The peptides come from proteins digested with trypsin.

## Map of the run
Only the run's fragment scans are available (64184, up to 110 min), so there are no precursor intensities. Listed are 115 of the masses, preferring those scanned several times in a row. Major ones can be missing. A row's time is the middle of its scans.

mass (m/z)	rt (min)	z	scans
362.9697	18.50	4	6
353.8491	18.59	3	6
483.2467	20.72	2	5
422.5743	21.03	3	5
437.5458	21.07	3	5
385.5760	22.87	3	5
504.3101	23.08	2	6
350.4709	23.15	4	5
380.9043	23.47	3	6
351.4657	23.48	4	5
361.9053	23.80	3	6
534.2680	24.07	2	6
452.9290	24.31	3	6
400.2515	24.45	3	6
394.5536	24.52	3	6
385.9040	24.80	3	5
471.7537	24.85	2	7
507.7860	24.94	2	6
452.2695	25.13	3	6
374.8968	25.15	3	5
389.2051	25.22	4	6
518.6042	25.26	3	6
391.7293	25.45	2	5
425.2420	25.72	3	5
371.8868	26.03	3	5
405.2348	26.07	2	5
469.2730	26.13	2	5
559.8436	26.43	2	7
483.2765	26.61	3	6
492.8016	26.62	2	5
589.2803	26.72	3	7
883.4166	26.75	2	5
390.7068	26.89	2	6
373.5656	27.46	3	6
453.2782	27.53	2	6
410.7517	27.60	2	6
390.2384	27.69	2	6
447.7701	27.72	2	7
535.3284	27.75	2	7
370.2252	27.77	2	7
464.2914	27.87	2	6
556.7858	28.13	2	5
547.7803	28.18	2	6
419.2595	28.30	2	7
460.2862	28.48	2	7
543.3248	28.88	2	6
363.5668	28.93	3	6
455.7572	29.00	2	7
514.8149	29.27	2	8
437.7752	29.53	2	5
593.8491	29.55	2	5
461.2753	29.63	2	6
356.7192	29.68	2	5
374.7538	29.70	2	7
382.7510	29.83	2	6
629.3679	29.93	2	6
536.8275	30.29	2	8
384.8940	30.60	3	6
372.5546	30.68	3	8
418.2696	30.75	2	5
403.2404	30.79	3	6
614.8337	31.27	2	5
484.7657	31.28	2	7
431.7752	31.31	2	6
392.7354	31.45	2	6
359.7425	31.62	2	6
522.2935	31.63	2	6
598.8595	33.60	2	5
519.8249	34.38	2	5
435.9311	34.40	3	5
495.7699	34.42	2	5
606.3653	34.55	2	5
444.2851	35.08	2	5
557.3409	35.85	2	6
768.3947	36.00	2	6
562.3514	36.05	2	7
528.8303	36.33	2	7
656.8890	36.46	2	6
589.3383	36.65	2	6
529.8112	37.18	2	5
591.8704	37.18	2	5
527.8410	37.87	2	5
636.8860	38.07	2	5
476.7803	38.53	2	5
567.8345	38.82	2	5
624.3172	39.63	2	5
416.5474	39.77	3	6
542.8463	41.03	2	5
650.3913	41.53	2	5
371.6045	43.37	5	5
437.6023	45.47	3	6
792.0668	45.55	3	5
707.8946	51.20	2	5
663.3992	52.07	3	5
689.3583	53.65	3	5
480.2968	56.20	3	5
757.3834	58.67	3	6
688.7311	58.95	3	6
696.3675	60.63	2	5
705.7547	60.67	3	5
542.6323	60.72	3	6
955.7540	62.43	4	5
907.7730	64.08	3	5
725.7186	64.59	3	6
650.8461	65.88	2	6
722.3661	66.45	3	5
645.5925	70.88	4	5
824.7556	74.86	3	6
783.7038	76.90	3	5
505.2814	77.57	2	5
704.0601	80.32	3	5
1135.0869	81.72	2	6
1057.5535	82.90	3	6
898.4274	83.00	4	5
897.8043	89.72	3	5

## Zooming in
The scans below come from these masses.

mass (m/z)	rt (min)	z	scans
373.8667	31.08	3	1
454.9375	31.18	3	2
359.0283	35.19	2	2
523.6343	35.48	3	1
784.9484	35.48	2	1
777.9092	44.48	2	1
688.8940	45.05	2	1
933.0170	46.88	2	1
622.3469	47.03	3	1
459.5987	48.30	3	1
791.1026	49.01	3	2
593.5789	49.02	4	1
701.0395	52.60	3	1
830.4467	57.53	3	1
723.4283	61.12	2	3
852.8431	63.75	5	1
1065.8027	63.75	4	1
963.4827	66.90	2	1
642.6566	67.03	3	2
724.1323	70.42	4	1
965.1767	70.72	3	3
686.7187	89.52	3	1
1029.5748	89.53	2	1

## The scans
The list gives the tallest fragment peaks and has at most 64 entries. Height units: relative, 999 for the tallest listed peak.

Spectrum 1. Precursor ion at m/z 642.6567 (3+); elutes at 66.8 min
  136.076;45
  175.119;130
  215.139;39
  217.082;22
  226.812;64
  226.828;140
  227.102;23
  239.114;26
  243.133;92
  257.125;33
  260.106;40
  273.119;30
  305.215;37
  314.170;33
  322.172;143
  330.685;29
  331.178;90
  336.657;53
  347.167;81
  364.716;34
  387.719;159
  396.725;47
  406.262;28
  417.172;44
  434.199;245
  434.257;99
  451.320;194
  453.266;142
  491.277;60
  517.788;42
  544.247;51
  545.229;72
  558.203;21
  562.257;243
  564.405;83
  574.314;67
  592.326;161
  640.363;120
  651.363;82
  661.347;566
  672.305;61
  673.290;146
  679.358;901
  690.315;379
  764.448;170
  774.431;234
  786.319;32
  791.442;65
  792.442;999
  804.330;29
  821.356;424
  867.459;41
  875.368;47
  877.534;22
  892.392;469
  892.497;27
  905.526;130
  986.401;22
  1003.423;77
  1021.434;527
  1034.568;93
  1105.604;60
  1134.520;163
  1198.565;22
Assignment: (tmtpro)-EGTSIIEAMQQSGDR [0.99]
Fragment ions:
ion	m/z
y1	175.119
int IE-CO	215.139
int IE	243.133
int QQ	257.125
int MQ	260.106
y2-NH3	273.119
intact tag	305.215
int IEA	314.170
y6-H2O++	336.657
y3	347.167
a1	406.262
y4-NH3	417.172
y4	434.199
b1	434.257
b2	491.277
y5-H2O	544.247
y5-NH3	545.229
y5	562.257
b3-H2O	574.314
b3	592.326
a4	651.363
b4-H2O	661.347
y6-H2O	672.305
y6-NH3	673.290
b4	679.358
y6	690.315
a5	764.448
b5-H2O	774.431
b5	792.442
y7-NH3	804.330
y7	821.356
y8-NH3	875.368
a6	877.534
y8	892.392
b6	905.526
y9-H2O	1003.423
y9	1021.434
b7	1034.568
b8	1105.604
y10	1134.520

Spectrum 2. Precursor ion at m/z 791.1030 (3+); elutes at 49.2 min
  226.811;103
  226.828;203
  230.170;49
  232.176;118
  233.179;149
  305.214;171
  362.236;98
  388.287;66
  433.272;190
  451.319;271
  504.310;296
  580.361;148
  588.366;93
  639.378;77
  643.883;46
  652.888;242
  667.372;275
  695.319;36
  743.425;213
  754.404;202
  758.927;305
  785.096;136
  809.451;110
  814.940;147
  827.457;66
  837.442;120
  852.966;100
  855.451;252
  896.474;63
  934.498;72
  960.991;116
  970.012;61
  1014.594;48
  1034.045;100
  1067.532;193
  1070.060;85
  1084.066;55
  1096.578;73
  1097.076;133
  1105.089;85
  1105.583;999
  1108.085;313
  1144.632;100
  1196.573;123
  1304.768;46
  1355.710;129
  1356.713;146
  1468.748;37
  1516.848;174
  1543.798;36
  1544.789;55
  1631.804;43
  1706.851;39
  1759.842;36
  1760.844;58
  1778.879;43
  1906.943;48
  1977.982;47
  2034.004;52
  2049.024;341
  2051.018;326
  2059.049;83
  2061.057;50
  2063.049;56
Assignment: (tmtpro)-GAAYSTPDEK(tmtpro)YEK(tmtpro) [0.99]
Fragment ions:
ion	m/z
intact tag	305.214
b1	362.236
b2	433.272
y1	451.319
b3	504.310
y2	580.361
y4++	588.366
a4	639.378
y5-H2O++	643.883
y5++	652.888
b4	667.372
y3	743.425
b5	754.404
y7++	758.927
precursor-H2O+++	785.096
y8++	809.451
b10++	814.940
a6	827.457
b6-H2O	837.442
y9++	852.966
b6	855.451
b11++	896.474
y10++	934.498
b12++	960.991
y11++	970.012
b8	1067.532
b9	1196.573
y5	1304.768
y7	1516.848

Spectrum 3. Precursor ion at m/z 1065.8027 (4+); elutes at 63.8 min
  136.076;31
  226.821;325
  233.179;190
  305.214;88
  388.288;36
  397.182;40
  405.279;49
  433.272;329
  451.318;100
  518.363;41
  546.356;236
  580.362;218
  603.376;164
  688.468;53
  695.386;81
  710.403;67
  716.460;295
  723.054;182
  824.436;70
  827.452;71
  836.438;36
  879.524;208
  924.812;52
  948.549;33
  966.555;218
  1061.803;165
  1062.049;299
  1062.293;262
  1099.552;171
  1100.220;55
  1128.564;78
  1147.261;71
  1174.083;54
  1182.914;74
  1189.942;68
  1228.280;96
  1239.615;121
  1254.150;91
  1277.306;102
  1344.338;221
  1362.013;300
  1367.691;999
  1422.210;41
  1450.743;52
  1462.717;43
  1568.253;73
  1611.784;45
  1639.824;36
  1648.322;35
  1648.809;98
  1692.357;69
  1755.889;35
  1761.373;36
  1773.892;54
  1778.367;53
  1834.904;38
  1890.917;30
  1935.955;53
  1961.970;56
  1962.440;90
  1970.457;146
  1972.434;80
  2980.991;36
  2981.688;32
Assignment: (tmtpro)-QIGIYSPNGQQYTPQDREQVAYYK(tmtpro)EDEK(tmtpro) [0.90]
Fragment ions:
ion	m/z
imm. Y	136.076
intact tag	305.214
int PNGQ	397.182
a1	405.279
b1	433.272
y1	451.318
a2	518.363
b2	546.356
y2	580.362
b3	603.376
a4	688.468
y3	695.386
y6++	710.403
b4	716.460
y4	824.436
y8++	827.452
b5	879.524
b6-H2O	948.549
b6	966.555

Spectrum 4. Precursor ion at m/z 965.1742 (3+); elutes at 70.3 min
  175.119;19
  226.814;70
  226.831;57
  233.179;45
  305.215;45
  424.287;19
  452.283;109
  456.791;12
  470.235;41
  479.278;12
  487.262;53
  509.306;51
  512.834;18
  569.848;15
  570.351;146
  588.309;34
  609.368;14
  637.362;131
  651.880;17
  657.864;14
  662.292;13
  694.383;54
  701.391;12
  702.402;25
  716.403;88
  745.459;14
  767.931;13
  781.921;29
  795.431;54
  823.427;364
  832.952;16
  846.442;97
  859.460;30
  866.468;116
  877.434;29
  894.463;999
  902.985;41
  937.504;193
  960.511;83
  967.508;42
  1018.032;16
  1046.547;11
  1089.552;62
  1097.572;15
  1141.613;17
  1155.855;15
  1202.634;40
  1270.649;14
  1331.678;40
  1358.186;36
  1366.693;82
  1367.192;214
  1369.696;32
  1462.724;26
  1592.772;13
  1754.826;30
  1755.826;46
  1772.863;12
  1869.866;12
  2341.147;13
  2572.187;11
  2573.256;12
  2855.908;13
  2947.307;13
Assignment: (tmtpro)-SSK(tmtpro)LDYEMELETGTLTPSQR [0.99]
Fragment ions:
ion	m/z
y1	175.119
intact tag	305.215
y4-NH3	470.235
b2	479.278
y4	487.262
b4++	512.834
b5++	570.351
y5	588.309
b6++	651.880
y6	701.391
b7++	716.403
b8++	781.921
b9++	846.442
y8	859.460
b10-NH3++	894.463
b10++	902.985
y9	960.511
b11++	967.508
b12++	1018.032
b13++	1046.547
y10	1089.552
y11	1202.634
y12	1331.678
y13	1462.724
y15	1754.826
y15 iso1	1755.826
y16	1869.866

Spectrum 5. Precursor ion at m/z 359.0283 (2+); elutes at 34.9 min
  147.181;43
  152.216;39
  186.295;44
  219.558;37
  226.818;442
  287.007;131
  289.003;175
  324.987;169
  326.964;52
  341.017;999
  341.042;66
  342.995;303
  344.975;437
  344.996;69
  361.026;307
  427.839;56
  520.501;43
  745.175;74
Assignment: unidentified

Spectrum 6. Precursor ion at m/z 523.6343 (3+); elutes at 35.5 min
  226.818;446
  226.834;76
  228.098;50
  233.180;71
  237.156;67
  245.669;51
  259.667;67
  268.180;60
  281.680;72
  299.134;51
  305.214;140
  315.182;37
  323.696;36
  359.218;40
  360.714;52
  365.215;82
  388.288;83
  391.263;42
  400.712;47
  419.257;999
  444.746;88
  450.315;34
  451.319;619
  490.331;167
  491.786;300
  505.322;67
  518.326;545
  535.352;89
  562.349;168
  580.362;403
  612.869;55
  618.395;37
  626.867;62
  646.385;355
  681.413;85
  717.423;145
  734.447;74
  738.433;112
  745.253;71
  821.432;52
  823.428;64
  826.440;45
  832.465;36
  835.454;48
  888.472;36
Assignment: (tmtpro)-NVQANGTEK(tmtpro) [0.99]
Fragment ions:
ion	m/z
y2-H2O++	281.680
intact tag	305.214
y4-H2O++	360.714
a1	391.263
b1	419.257
y1	451.319
a2	490.331
b2	518.326
y2-H2O	562.349
y2	580.362
a3	618.395
b3	646.385
y3	681.413
b4	717.423
y4	738.433
y5-NH3	835.454

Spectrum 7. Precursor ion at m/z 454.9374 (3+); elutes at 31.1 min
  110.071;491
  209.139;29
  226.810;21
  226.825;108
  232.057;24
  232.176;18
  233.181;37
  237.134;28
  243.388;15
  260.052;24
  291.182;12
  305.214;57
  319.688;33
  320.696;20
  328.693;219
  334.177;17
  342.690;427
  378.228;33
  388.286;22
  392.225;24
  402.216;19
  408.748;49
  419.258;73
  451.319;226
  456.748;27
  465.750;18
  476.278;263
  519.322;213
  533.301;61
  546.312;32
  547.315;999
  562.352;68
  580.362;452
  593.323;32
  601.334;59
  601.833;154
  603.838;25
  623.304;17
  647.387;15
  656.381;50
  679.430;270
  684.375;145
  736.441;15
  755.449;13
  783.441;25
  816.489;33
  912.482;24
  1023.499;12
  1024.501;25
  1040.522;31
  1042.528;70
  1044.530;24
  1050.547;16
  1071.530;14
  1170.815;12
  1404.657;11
Assignment: (tmtpro)-NGAHVEK(tmtpro) [0.99]
Fragment ions:
ion	m/z
imm. H	110.071
int HV-CO	209.139
int HV	237.134
intact tag	305.214
b4-NH3++	334.177
b4++	342.690
b5++	392.225
y4++	408.748
b1	419.258
y1	451.319
b6++	456.748
b2	476.278
a3	519.322
b3	547.315
y2-H2O	562.352
y2	580.362
a4	656.381
y3	679.430
b4	684.375
a5	755.449
b5	783.441
y4	816.489
b6	912.482

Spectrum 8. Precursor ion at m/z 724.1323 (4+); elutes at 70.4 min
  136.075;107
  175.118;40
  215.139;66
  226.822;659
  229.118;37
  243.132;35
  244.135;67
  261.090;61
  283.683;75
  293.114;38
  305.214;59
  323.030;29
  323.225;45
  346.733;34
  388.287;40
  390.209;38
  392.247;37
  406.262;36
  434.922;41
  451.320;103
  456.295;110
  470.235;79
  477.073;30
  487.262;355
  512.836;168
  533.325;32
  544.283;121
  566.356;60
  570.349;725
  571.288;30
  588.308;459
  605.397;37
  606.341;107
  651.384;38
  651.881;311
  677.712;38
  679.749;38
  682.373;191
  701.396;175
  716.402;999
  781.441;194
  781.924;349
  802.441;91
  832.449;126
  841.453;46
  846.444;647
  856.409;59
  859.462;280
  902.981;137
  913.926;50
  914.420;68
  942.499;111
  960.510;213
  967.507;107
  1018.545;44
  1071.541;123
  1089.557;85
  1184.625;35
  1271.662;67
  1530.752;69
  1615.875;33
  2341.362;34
Same neutral mass as scan 4, in a different charge state and at about the same time. The peaks in common include that scan's b11++, y1, y4, y5, y6, y8, y9 and y10.
Assignment: (tmtpro)-SSK(tmtpro)LDYEMELETGTLTPSQR [0.99]
Fragment ions:
ion	m/z
imm. Y	136.075
y1	175.118
int TL	215.139
int LD	229.118
int EL	243.132
y4++	244.135
int EM	261.090
int YE	293.114
intact tag	305.214
y3	390.209
b1	392.247
b3++	456.295
y4-NH3	470.235
y4	487.262
b4++	512.836
b5++	570.349
y5-NH3	571.288
y5	588.308
b6++	651.881
y6	701.396
b7++	716.402
b8++	781.924
y7	802.441
y8-H2O	841.453
b9++	846.444
y8	859.462
b10++	902.981
y9-H2O	942.499
y9	960.510
b11++	967.507
y10-H2O	1071.541
y10	1089.557
y11-H2O	1184.625

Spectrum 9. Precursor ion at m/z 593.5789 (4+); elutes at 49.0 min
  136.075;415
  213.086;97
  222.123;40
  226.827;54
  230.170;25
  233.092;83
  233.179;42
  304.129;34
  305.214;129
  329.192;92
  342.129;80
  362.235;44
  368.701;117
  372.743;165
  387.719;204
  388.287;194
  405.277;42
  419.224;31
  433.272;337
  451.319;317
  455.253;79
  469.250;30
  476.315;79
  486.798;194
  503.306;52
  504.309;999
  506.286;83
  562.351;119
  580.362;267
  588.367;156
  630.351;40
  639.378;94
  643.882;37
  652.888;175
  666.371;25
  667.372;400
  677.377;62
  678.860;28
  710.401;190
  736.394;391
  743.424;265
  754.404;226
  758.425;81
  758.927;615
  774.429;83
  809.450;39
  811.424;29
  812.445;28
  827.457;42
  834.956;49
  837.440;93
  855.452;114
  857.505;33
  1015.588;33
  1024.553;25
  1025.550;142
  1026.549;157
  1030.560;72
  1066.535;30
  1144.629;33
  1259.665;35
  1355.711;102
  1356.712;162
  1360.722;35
Same neutral mass as scan 2, at another charge and at about the same time. The peaks in common include scan 2's b6, y1, y2, y3, y4++, y5++, y7++ and y8++.
Assignment: (tmtpro)-GAAYSTPDEK(tmtpro)YEK(tmtpro) [0.99]
Fragment ions:
ion	m/z
imm. Y	136.075
int PD	213.086
intact tag	305.214
int PDE	342.129
b1	362.235
a2	405.277
b2	433.272
y1	451.319
a3	476.315
b3	504.309
y7+++	506.286
y2-H2O	562.351
y2	580.362
y4++	588.367
a4	639.378
y5-H2O++	643.882
y5++	652.888
b4	667.372
int DEK(tmtpro)	677.377
y6++	710.401
b5-H2O	736.394
y3	743.424
b5	754.404
y7++	758.927
int PDEK(tmtpro)	774.429
y8++	809.450
a6	827.457
b6-H2O	837.440
b6	855.452
int PDEK(tmtpro)YE	1066.535

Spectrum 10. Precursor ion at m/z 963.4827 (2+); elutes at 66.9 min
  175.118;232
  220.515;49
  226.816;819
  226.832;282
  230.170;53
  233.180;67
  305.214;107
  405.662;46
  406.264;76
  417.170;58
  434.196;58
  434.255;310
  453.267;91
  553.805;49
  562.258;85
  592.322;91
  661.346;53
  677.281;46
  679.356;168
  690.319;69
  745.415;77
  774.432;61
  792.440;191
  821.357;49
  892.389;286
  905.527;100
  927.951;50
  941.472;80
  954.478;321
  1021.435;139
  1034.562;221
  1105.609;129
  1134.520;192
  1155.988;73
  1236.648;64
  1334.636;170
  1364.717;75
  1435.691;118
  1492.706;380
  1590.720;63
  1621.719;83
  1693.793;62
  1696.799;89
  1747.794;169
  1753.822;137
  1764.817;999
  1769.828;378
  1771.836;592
Same neutral mass as scan 1, at another charge and at about the same time. Recurring here: that scan's y1, y4, y5, y6, y7, y8, y9 and y10.
Assignment: (tmtpro)-EGTSIIEAMQQSGDR [0.99]
Fragment ions:
ion	m/z
y1	175.118
intact tag	305.214
a1	406.264
y4-NH3	417.170
y4	434.196
b1	434.255
y5	562.258
b3	592.322
b4-H2O	661.346
b4	679.356
y6	690.319
b5-H2O	774.432
b5	792.440
y7	821.357
y8	892.389
b6	905.527
precursor-H2O++	954.478
y9	1021.435
b7	1034.562
b8	1105.609
y10	1134.520
b9	1236.648
y12	1334.636
b10	1364.717
y13	1435.691
y14	1492.706

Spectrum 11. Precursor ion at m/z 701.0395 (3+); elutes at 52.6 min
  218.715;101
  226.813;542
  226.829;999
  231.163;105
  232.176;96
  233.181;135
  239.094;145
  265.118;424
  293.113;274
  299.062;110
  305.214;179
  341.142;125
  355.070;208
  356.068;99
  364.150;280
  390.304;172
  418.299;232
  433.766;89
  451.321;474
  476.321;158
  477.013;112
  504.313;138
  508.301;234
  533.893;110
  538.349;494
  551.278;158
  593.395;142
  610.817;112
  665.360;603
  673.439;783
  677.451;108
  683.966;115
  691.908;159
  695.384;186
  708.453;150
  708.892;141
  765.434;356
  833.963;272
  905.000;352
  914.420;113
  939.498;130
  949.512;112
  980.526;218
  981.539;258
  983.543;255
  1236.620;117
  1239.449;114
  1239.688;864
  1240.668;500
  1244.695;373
Assignment: YEAAHLRPYYEGLSK(tmtpro) [0.99]
Fragment ions:
ion	m/z
a2	265.118
b2	293.113
intact tag	305.214
b3	364.150
y1	451.321
y2	538.349
b9++	551.278
y4	708.453
y9++	708.892
y10++	765.434
y11++	833.963
y13++	905.000
y6-NH3	983.543

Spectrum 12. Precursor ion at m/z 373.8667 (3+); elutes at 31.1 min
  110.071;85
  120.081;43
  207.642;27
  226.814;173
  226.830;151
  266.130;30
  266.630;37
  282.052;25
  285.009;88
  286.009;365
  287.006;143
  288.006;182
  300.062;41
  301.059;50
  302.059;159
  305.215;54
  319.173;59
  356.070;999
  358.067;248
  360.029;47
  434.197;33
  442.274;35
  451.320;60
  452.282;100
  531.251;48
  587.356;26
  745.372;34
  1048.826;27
Assignment: (tmtpro)-FHPDGSR [0.80]
Fragment ions:
ion	m/z
imm. H	110.071
imm. F	120.081
y5++	266.130
intact tag	305.215
y3	319.173
y4	434.197
b1	452.282
y5	531.251

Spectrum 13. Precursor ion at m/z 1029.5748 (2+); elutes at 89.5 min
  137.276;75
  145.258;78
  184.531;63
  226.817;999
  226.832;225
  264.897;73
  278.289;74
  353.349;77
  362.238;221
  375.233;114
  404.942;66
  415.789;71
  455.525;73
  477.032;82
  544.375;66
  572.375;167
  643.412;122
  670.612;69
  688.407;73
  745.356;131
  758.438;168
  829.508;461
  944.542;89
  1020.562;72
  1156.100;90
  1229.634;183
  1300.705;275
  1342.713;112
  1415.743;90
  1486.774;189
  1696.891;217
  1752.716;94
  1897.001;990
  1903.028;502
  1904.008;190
Assignment: (tmtpro)-GPIADENLDLLVESLR [0.99]
Fragment ions:
ion	m/z
b1	362.238
y3	375.233
a3	544.375
b3	572.375
b4	643.412
b5	758.438
y7	829.508
y8	944.542
precursor-H2O++	1020.562
b9	1229.634
y11	1300.705
b10	1342.713
y12	1415.743
y13	1486.774
y15	1696.891

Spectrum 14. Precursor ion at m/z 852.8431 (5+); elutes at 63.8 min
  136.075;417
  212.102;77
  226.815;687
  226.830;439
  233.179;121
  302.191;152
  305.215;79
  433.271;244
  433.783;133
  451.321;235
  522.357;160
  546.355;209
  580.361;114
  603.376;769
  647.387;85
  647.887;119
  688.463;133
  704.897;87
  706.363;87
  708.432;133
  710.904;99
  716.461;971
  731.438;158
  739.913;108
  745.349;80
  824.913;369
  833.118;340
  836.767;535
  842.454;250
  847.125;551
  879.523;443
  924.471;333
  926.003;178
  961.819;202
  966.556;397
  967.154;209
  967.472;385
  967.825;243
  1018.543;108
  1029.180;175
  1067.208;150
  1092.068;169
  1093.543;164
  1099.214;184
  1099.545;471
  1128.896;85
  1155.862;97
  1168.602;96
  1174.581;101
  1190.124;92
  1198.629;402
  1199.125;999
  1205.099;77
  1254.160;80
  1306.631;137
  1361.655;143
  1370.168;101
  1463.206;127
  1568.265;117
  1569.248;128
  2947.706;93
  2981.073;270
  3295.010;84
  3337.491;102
Same neutral mass as scan 3, in a different charge state and at about the same time. Shared peaks include that scan's b1, b2, b3, b4, b5, b6, y1 and y2.
Assignment: (tmtpro)-QIGIYSPNGQQYTPQDREQVAYYK(tmtpro)EDEK(tmtpro) [0.90]
Fragment ions:
ion	m/z
imm. Y	136.075
intact tag	305.215
b1	433.271
y1	451.321
b2	546.355
y2	580.361
b3	603.376
a4	688.463
b4	716.461
b5	879.523
b6	966.556

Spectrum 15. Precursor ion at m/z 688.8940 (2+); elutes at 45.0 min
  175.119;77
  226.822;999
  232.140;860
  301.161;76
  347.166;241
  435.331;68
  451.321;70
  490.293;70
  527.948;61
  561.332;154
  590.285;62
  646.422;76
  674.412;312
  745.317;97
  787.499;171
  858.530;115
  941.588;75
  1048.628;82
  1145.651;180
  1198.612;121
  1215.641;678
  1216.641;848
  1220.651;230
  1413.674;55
Assignment: (tmtpro)-GQAIIATADGR [0.99]
Fragment ions:
ion	m/z
y1	175.119
y2	232.140
y3	347.166
b2	490.293
b3	561.332
y6	590.285
a4	646.422
b4	674.412
b5	787.499
b6	858.530
b7-H2O	941.588
b9	1145.651

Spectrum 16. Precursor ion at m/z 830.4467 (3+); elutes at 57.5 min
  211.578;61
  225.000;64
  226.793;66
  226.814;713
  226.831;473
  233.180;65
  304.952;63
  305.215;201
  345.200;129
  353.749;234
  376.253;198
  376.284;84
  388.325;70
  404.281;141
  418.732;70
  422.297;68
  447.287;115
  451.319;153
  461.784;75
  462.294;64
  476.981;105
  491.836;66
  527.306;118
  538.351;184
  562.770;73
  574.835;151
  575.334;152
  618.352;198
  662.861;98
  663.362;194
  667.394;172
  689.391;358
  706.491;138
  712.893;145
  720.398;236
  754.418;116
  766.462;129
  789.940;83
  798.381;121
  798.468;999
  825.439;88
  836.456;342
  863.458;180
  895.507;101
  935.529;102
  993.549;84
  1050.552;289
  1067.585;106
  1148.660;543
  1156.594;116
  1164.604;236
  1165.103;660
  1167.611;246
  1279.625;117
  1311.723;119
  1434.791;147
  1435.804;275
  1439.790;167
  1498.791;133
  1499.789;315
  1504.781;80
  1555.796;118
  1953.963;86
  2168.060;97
Assignment: (tmtpro)-AAGNAFVDQYPETDVK(tmtpro)R [0.99]
Fragment ions:
ion	m/z
intact tag	305.215
y3++	353.749
b1	376.253
b2	447.287
y5++	461.784
y7++	574.835
y7++ iso1	575.334
b4	618.352
b5	689.391
y3	706.491
y9++	720.398
b6	836.456
b7	935.529
b8	1050.552
y7	1148.660
y8	1311.723
y9	1439.790

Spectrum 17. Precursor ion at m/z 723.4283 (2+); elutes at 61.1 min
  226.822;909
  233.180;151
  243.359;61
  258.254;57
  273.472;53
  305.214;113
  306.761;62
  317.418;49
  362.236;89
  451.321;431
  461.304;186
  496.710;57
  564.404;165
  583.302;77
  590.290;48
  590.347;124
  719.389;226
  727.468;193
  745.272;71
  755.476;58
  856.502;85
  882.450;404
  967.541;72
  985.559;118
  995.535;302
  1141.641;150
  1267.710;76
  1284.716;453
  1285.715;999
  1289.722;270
Assignment: (tmtpro)-GVEEYIK(tmtpro) [0.99]
Fragment ions:
ion	m/z
intact tag	305.214
b1	362.236
y1	451.321
b2	461.304
y2	564.404
b3	590.347
b4	719.389
y3	727.468
y4	856.502
b5	882.450
y5-H2O	967.541
y5	985.559
b6	995.535

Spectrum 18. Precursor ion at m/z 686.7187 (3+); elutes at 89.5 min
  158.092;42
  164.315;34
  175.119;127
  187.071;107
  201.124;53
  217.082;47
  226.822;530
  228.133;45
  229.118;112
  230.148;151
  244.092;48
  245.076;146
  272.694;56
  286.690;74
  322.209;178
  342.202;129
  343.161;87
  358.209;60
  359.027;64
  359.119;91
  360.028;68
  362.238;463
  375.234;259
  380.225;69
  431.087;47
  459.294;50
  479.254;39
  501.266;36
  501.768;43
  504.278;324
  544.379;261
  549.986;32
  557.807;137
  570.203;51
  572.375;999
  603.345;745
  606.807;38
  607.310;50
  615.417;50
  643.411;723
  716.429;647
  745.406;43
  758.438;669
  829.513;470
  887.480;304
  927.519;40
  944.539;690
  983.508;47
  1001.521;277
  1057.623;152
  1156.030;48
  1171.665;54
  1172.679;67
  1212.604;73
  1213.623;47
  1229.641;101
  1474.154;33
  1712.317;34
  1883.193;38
Same neutral mass as scan 13, in a different charge state and at about the same time. Recurring here: scan 13's b1, b3, b4, b5, b9, y3, y7 and y8.
Assignment: (tmtpro)-GPIADENLDLLVESLR [0.99]
Fragment ions:
ion	m/z
y1-NH3	158.092
y1	175.119
int AD	187.071
int SL	201.124
int ES	217.082
int NL	228.133
int LD	229.118
int EN	244.092
int DE	245.076
int LDL	342.202
int NLD	343.161
y3-NH3	358.209
int DEN	359.119
b1	362.238
y3	375.234
y4	504.278
a3	544.379
b3	572.375
y5	603.345
a4	615.417
b4	643.411
y6	716.429
b5	758.438
y7	829.513
b6	887.480
y8-NH3	927.519
y8	944.539
b7-H2O	983.508
b7	1001.521
y9	1057.623
y10	1171.665
b9-NH3	1212.604
b9	1229.641

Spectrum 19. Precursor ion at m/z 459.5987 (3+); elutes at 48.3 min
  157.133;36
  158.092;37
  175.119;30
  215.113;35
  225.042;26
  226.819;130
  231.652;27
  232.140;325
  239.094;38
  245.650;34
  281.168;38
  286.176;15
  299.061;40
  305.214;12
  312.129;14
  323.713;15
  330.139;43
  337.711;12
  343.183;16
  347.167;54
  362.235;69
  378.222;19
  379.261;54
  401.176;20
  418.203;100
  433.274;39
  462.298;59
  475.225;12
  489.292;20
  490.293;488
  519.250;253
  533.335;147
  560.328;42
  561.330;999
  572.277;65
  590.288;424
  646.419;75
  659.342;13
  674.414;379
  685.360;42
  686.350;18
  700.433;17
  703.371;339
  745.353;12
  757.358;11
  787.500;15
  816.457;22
Same neutral mass as scan 15, at another charge, but 3 min later. Recurring here: scan 15's b2, b3, b4, b5, y1, y2, y3 and y6.
Assignment: (tmtpro)-GQAIIATADGR [0.99]
Fragment ions:
ion	m/z
y1-NH3	158.092
y1	175.119
y2-NH3	215.113
y2	232.140
int IAT	286.176
intact tag	305.214
y3-NH3	330.139
y7-H2O++	343.183
y3	347.167
b1	362.235
y4-NH3	401.176
y4	418.203
a2	462.298
b2	490.293
y5	519.250
a3	533.335
b3	561.330
y6-H2O	572.277
y6	590.288
a4	646.419
b4	674.414
y7-H2O	685.360
y7-NH3	686.350
y7	703.371
b5	787.500
y8	816.457

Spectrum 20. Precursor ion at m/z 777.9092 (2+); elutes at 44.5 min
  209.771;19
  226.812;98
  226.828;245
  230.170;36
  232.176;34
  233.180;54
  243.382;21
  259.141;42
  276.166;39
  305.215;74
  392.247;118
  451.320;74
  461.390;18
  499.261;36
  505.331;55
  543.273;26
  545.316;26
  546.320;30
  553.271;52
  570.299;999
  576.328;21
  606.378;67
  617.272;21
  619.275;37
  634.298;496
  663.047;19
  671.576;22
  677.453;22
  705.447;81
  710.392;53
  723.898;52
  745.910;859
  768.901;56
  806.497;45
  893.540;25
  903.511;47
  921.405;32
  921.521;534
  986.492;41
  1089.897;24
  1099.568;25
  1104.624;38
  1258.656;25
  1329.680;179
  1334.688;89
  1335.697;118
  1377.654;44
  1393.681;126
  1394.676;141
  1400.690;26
Assignment: (tmtpro)-SITVTDPNM(ox)TR [0.99]
Fragment ions:
ion	m/z
y2-NH3	259.141
y2	276.166
intact tag	305.215
b1	392.247
b2	505.331
y5-CH4SO	570.299
b3	606.378
y5-NH3	617.272
y5	634.298
a4	677.453
b4	705.447
precursor-CH4SO++	745.910
precursor-H2O++	768.901
b5	806.497
b6-H2O	903.511
b6	921.521
y9-CH4SO	986.492
y10-CH4SO	1099.568

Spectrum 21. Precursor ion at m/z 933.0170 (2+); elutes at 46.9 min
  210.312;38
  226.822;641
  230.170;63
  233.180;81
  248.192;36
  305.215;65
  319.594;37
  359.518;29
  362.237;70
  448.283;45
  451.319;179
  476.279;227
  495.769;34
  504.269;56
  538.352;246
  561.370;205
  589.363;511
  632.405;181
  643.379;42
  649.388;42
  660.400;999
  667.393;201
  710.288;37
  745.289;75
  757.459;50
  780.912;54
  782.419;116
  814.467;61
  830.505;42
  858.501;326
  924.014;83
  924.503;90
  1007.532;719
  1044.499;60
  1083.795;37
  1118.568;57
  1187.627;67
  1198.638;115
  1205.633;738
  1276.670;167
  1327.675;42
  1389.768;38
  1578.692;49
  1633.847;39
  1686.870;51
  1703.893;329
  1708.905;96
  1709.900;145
Assignment: (tmtpro)-GNLAPTPQDESK(tmtpro) [0.99]
Fragment ions:
ion	m/z
intact tag	305.215
b1	362.237
a2	448.283
y1	451.319
b2	476.279
y6++	504.269
y2	538.352
a3	561.370
b3	589.363
a4	632.405
b4-NH3	643.379
y3-H2O	649.388
b4	660.400
y3	667.393
b5	757.459
y4	782.419
a6	830.505
b6	858.501
precursor-H2O++	924.014
precursor-NH3++	924.503
y6	1007.532
y8-H2O	1187.627
b9	1198.638
y8	1205.633
y9	1276.670
b10	1327.675

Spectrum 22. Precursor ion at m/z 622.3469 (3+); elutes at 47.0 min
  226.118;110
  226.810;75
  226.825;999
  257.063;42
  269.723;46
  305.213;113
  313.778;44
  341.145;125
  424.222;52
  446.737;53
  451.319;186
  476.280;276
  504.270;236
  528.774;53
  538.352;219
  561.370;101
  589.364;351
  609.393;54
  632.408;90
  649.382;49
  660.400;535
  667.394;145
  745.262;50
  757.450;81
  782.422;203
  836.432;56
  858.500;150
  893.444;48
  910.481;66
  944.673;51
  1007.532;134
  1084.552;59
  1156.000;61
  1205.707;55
Same neutral mass as scan 21, in a different charge state and at about the same time. The peaks in common include scan 21's b5, b6, y1, y2, y3, y4, y6 and y6++.
Assignment: (tmtpro)-GNLAPTPQDESK(tmtpro) [0.99]
Fragment ions:
ion	m/z
int PQ	226.118
intact tag	305.213
int PQD	341.145
int PTPQ	424.222
y5-H2O++	446.737
y1	451.319
b2	476.280
y6++	504.270
y2	538.352
a3	561.370
b3	589.364
a4	632.408
y3-H2O	649.382
b4	660.400
y3	667.394
b5	757.450
y4	782.422
b6	858.500
y5	910.481
y6	1007.532

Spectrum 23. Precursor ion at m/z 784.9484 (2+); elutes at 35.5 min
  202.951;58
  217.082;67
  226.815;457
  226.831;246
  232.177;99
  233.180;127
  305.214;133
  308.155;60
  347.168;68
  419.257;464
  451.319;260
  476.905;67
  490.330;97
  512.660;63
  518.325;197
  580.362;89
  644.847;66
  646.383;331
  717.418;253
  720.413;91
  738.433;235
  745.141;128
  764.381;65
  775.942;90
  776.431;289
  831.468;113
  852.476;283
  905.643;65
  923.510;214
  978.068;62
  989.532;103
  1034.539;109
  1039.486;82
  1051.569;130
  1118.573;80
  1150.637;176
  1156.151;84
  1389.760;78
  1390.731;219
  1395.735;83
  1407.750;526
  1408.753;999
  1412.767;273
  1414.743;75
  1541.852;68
Same neutral mass as scan 6, at another charge and at about the same time. Shared peaks include scan 6's b1, b2, b3, b4, y1, y2 and y4.
Assignment: (tmtpro)-NVQANGTEK(tmtpro) [0.99]
Fragment ions:
ion	m/z
intact tag	305.214
b1	419.257
y1	451.319
a2	490.330
b2	518.325
y2	580.362
b3	646.383
b4	717.418
y4-H2O	720.413
y4	738.433
precursor-H2O++	775.942
precursor-NH3++	776.431
b5	831.468
y5	852.476
y6	923.510
b7	989.532
y7-NH3	1034.539
y7	1051.569
b8	1118.573
y8	1150.637

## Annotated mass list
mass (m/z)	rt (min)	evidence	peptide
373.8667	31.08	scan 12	(tmtpro)-FHPDGSR (uncertain)
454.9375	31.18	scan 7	(tmtpro)-NGAHVEK(tmtpro)
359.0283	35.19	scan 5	unknown
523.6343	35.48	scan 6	(tmtpro)-NVQANGTEK(tmtpro)
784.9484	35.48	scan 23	(tmtpro)-NVQANGTEK(tmtpro)
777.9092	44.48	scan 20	(tmtpro)-SITVTDPNM(ox)TR
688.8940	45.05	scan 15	(tmtpro)-GQAIIATADGR
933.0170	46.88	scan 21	(tmtpro)-GNLAPTPQDESK(tmtpro)
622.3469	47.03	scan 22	(tmtpro)-GNLAPTPQDESK(tmtpro)
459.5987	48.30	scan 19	(tmtpro)-GQAIIATADGR
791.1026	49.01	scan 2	(tmtpro)-GAAYSTPDEK(tmtpro)YEK(tmtpro)
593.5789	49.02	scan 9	(tmtpro)-GAAYSTPDEK(tmtpro)YEK(tmtpro)
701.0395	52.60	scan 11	YEAAHLRPYYEGLSK(tmtpro)
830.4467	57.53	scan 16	(tmtpro)-AAGNAFVDQYPETDVK(tmtpro)R
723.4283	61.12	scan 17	(tmtpro)-GVEEYIK(tmtpro)
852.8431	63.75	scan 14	(tmtpro)-QIGIYSPNGQQYTPQDREQVAYYK(tmtpro)EDEK(tmtpro)
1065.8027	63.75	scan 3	(tmtpro)-QIGIYSPNGQQYTPQDREQVAYYK(tmtpro)EDEK(tmtpro)
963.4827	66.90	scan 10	(tmtpro)-EGTSIIEAMQQSGDR
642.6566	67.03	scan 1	(tmtpro)-EGTSIIEAMQQSGDR
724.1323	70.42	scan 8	(tmtpro)-SSK(tmtpro)LDYEMELETGTLTPSQR
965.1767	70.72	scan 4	(tmtpro)-SSK(tmtpro)LDYEMELETGTLTPSQR
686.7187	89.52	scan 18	(tmtpro)-GPIADENLDLLVESLR
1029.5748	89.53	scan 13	(tmtpro)-GPIADENLDLLVESLR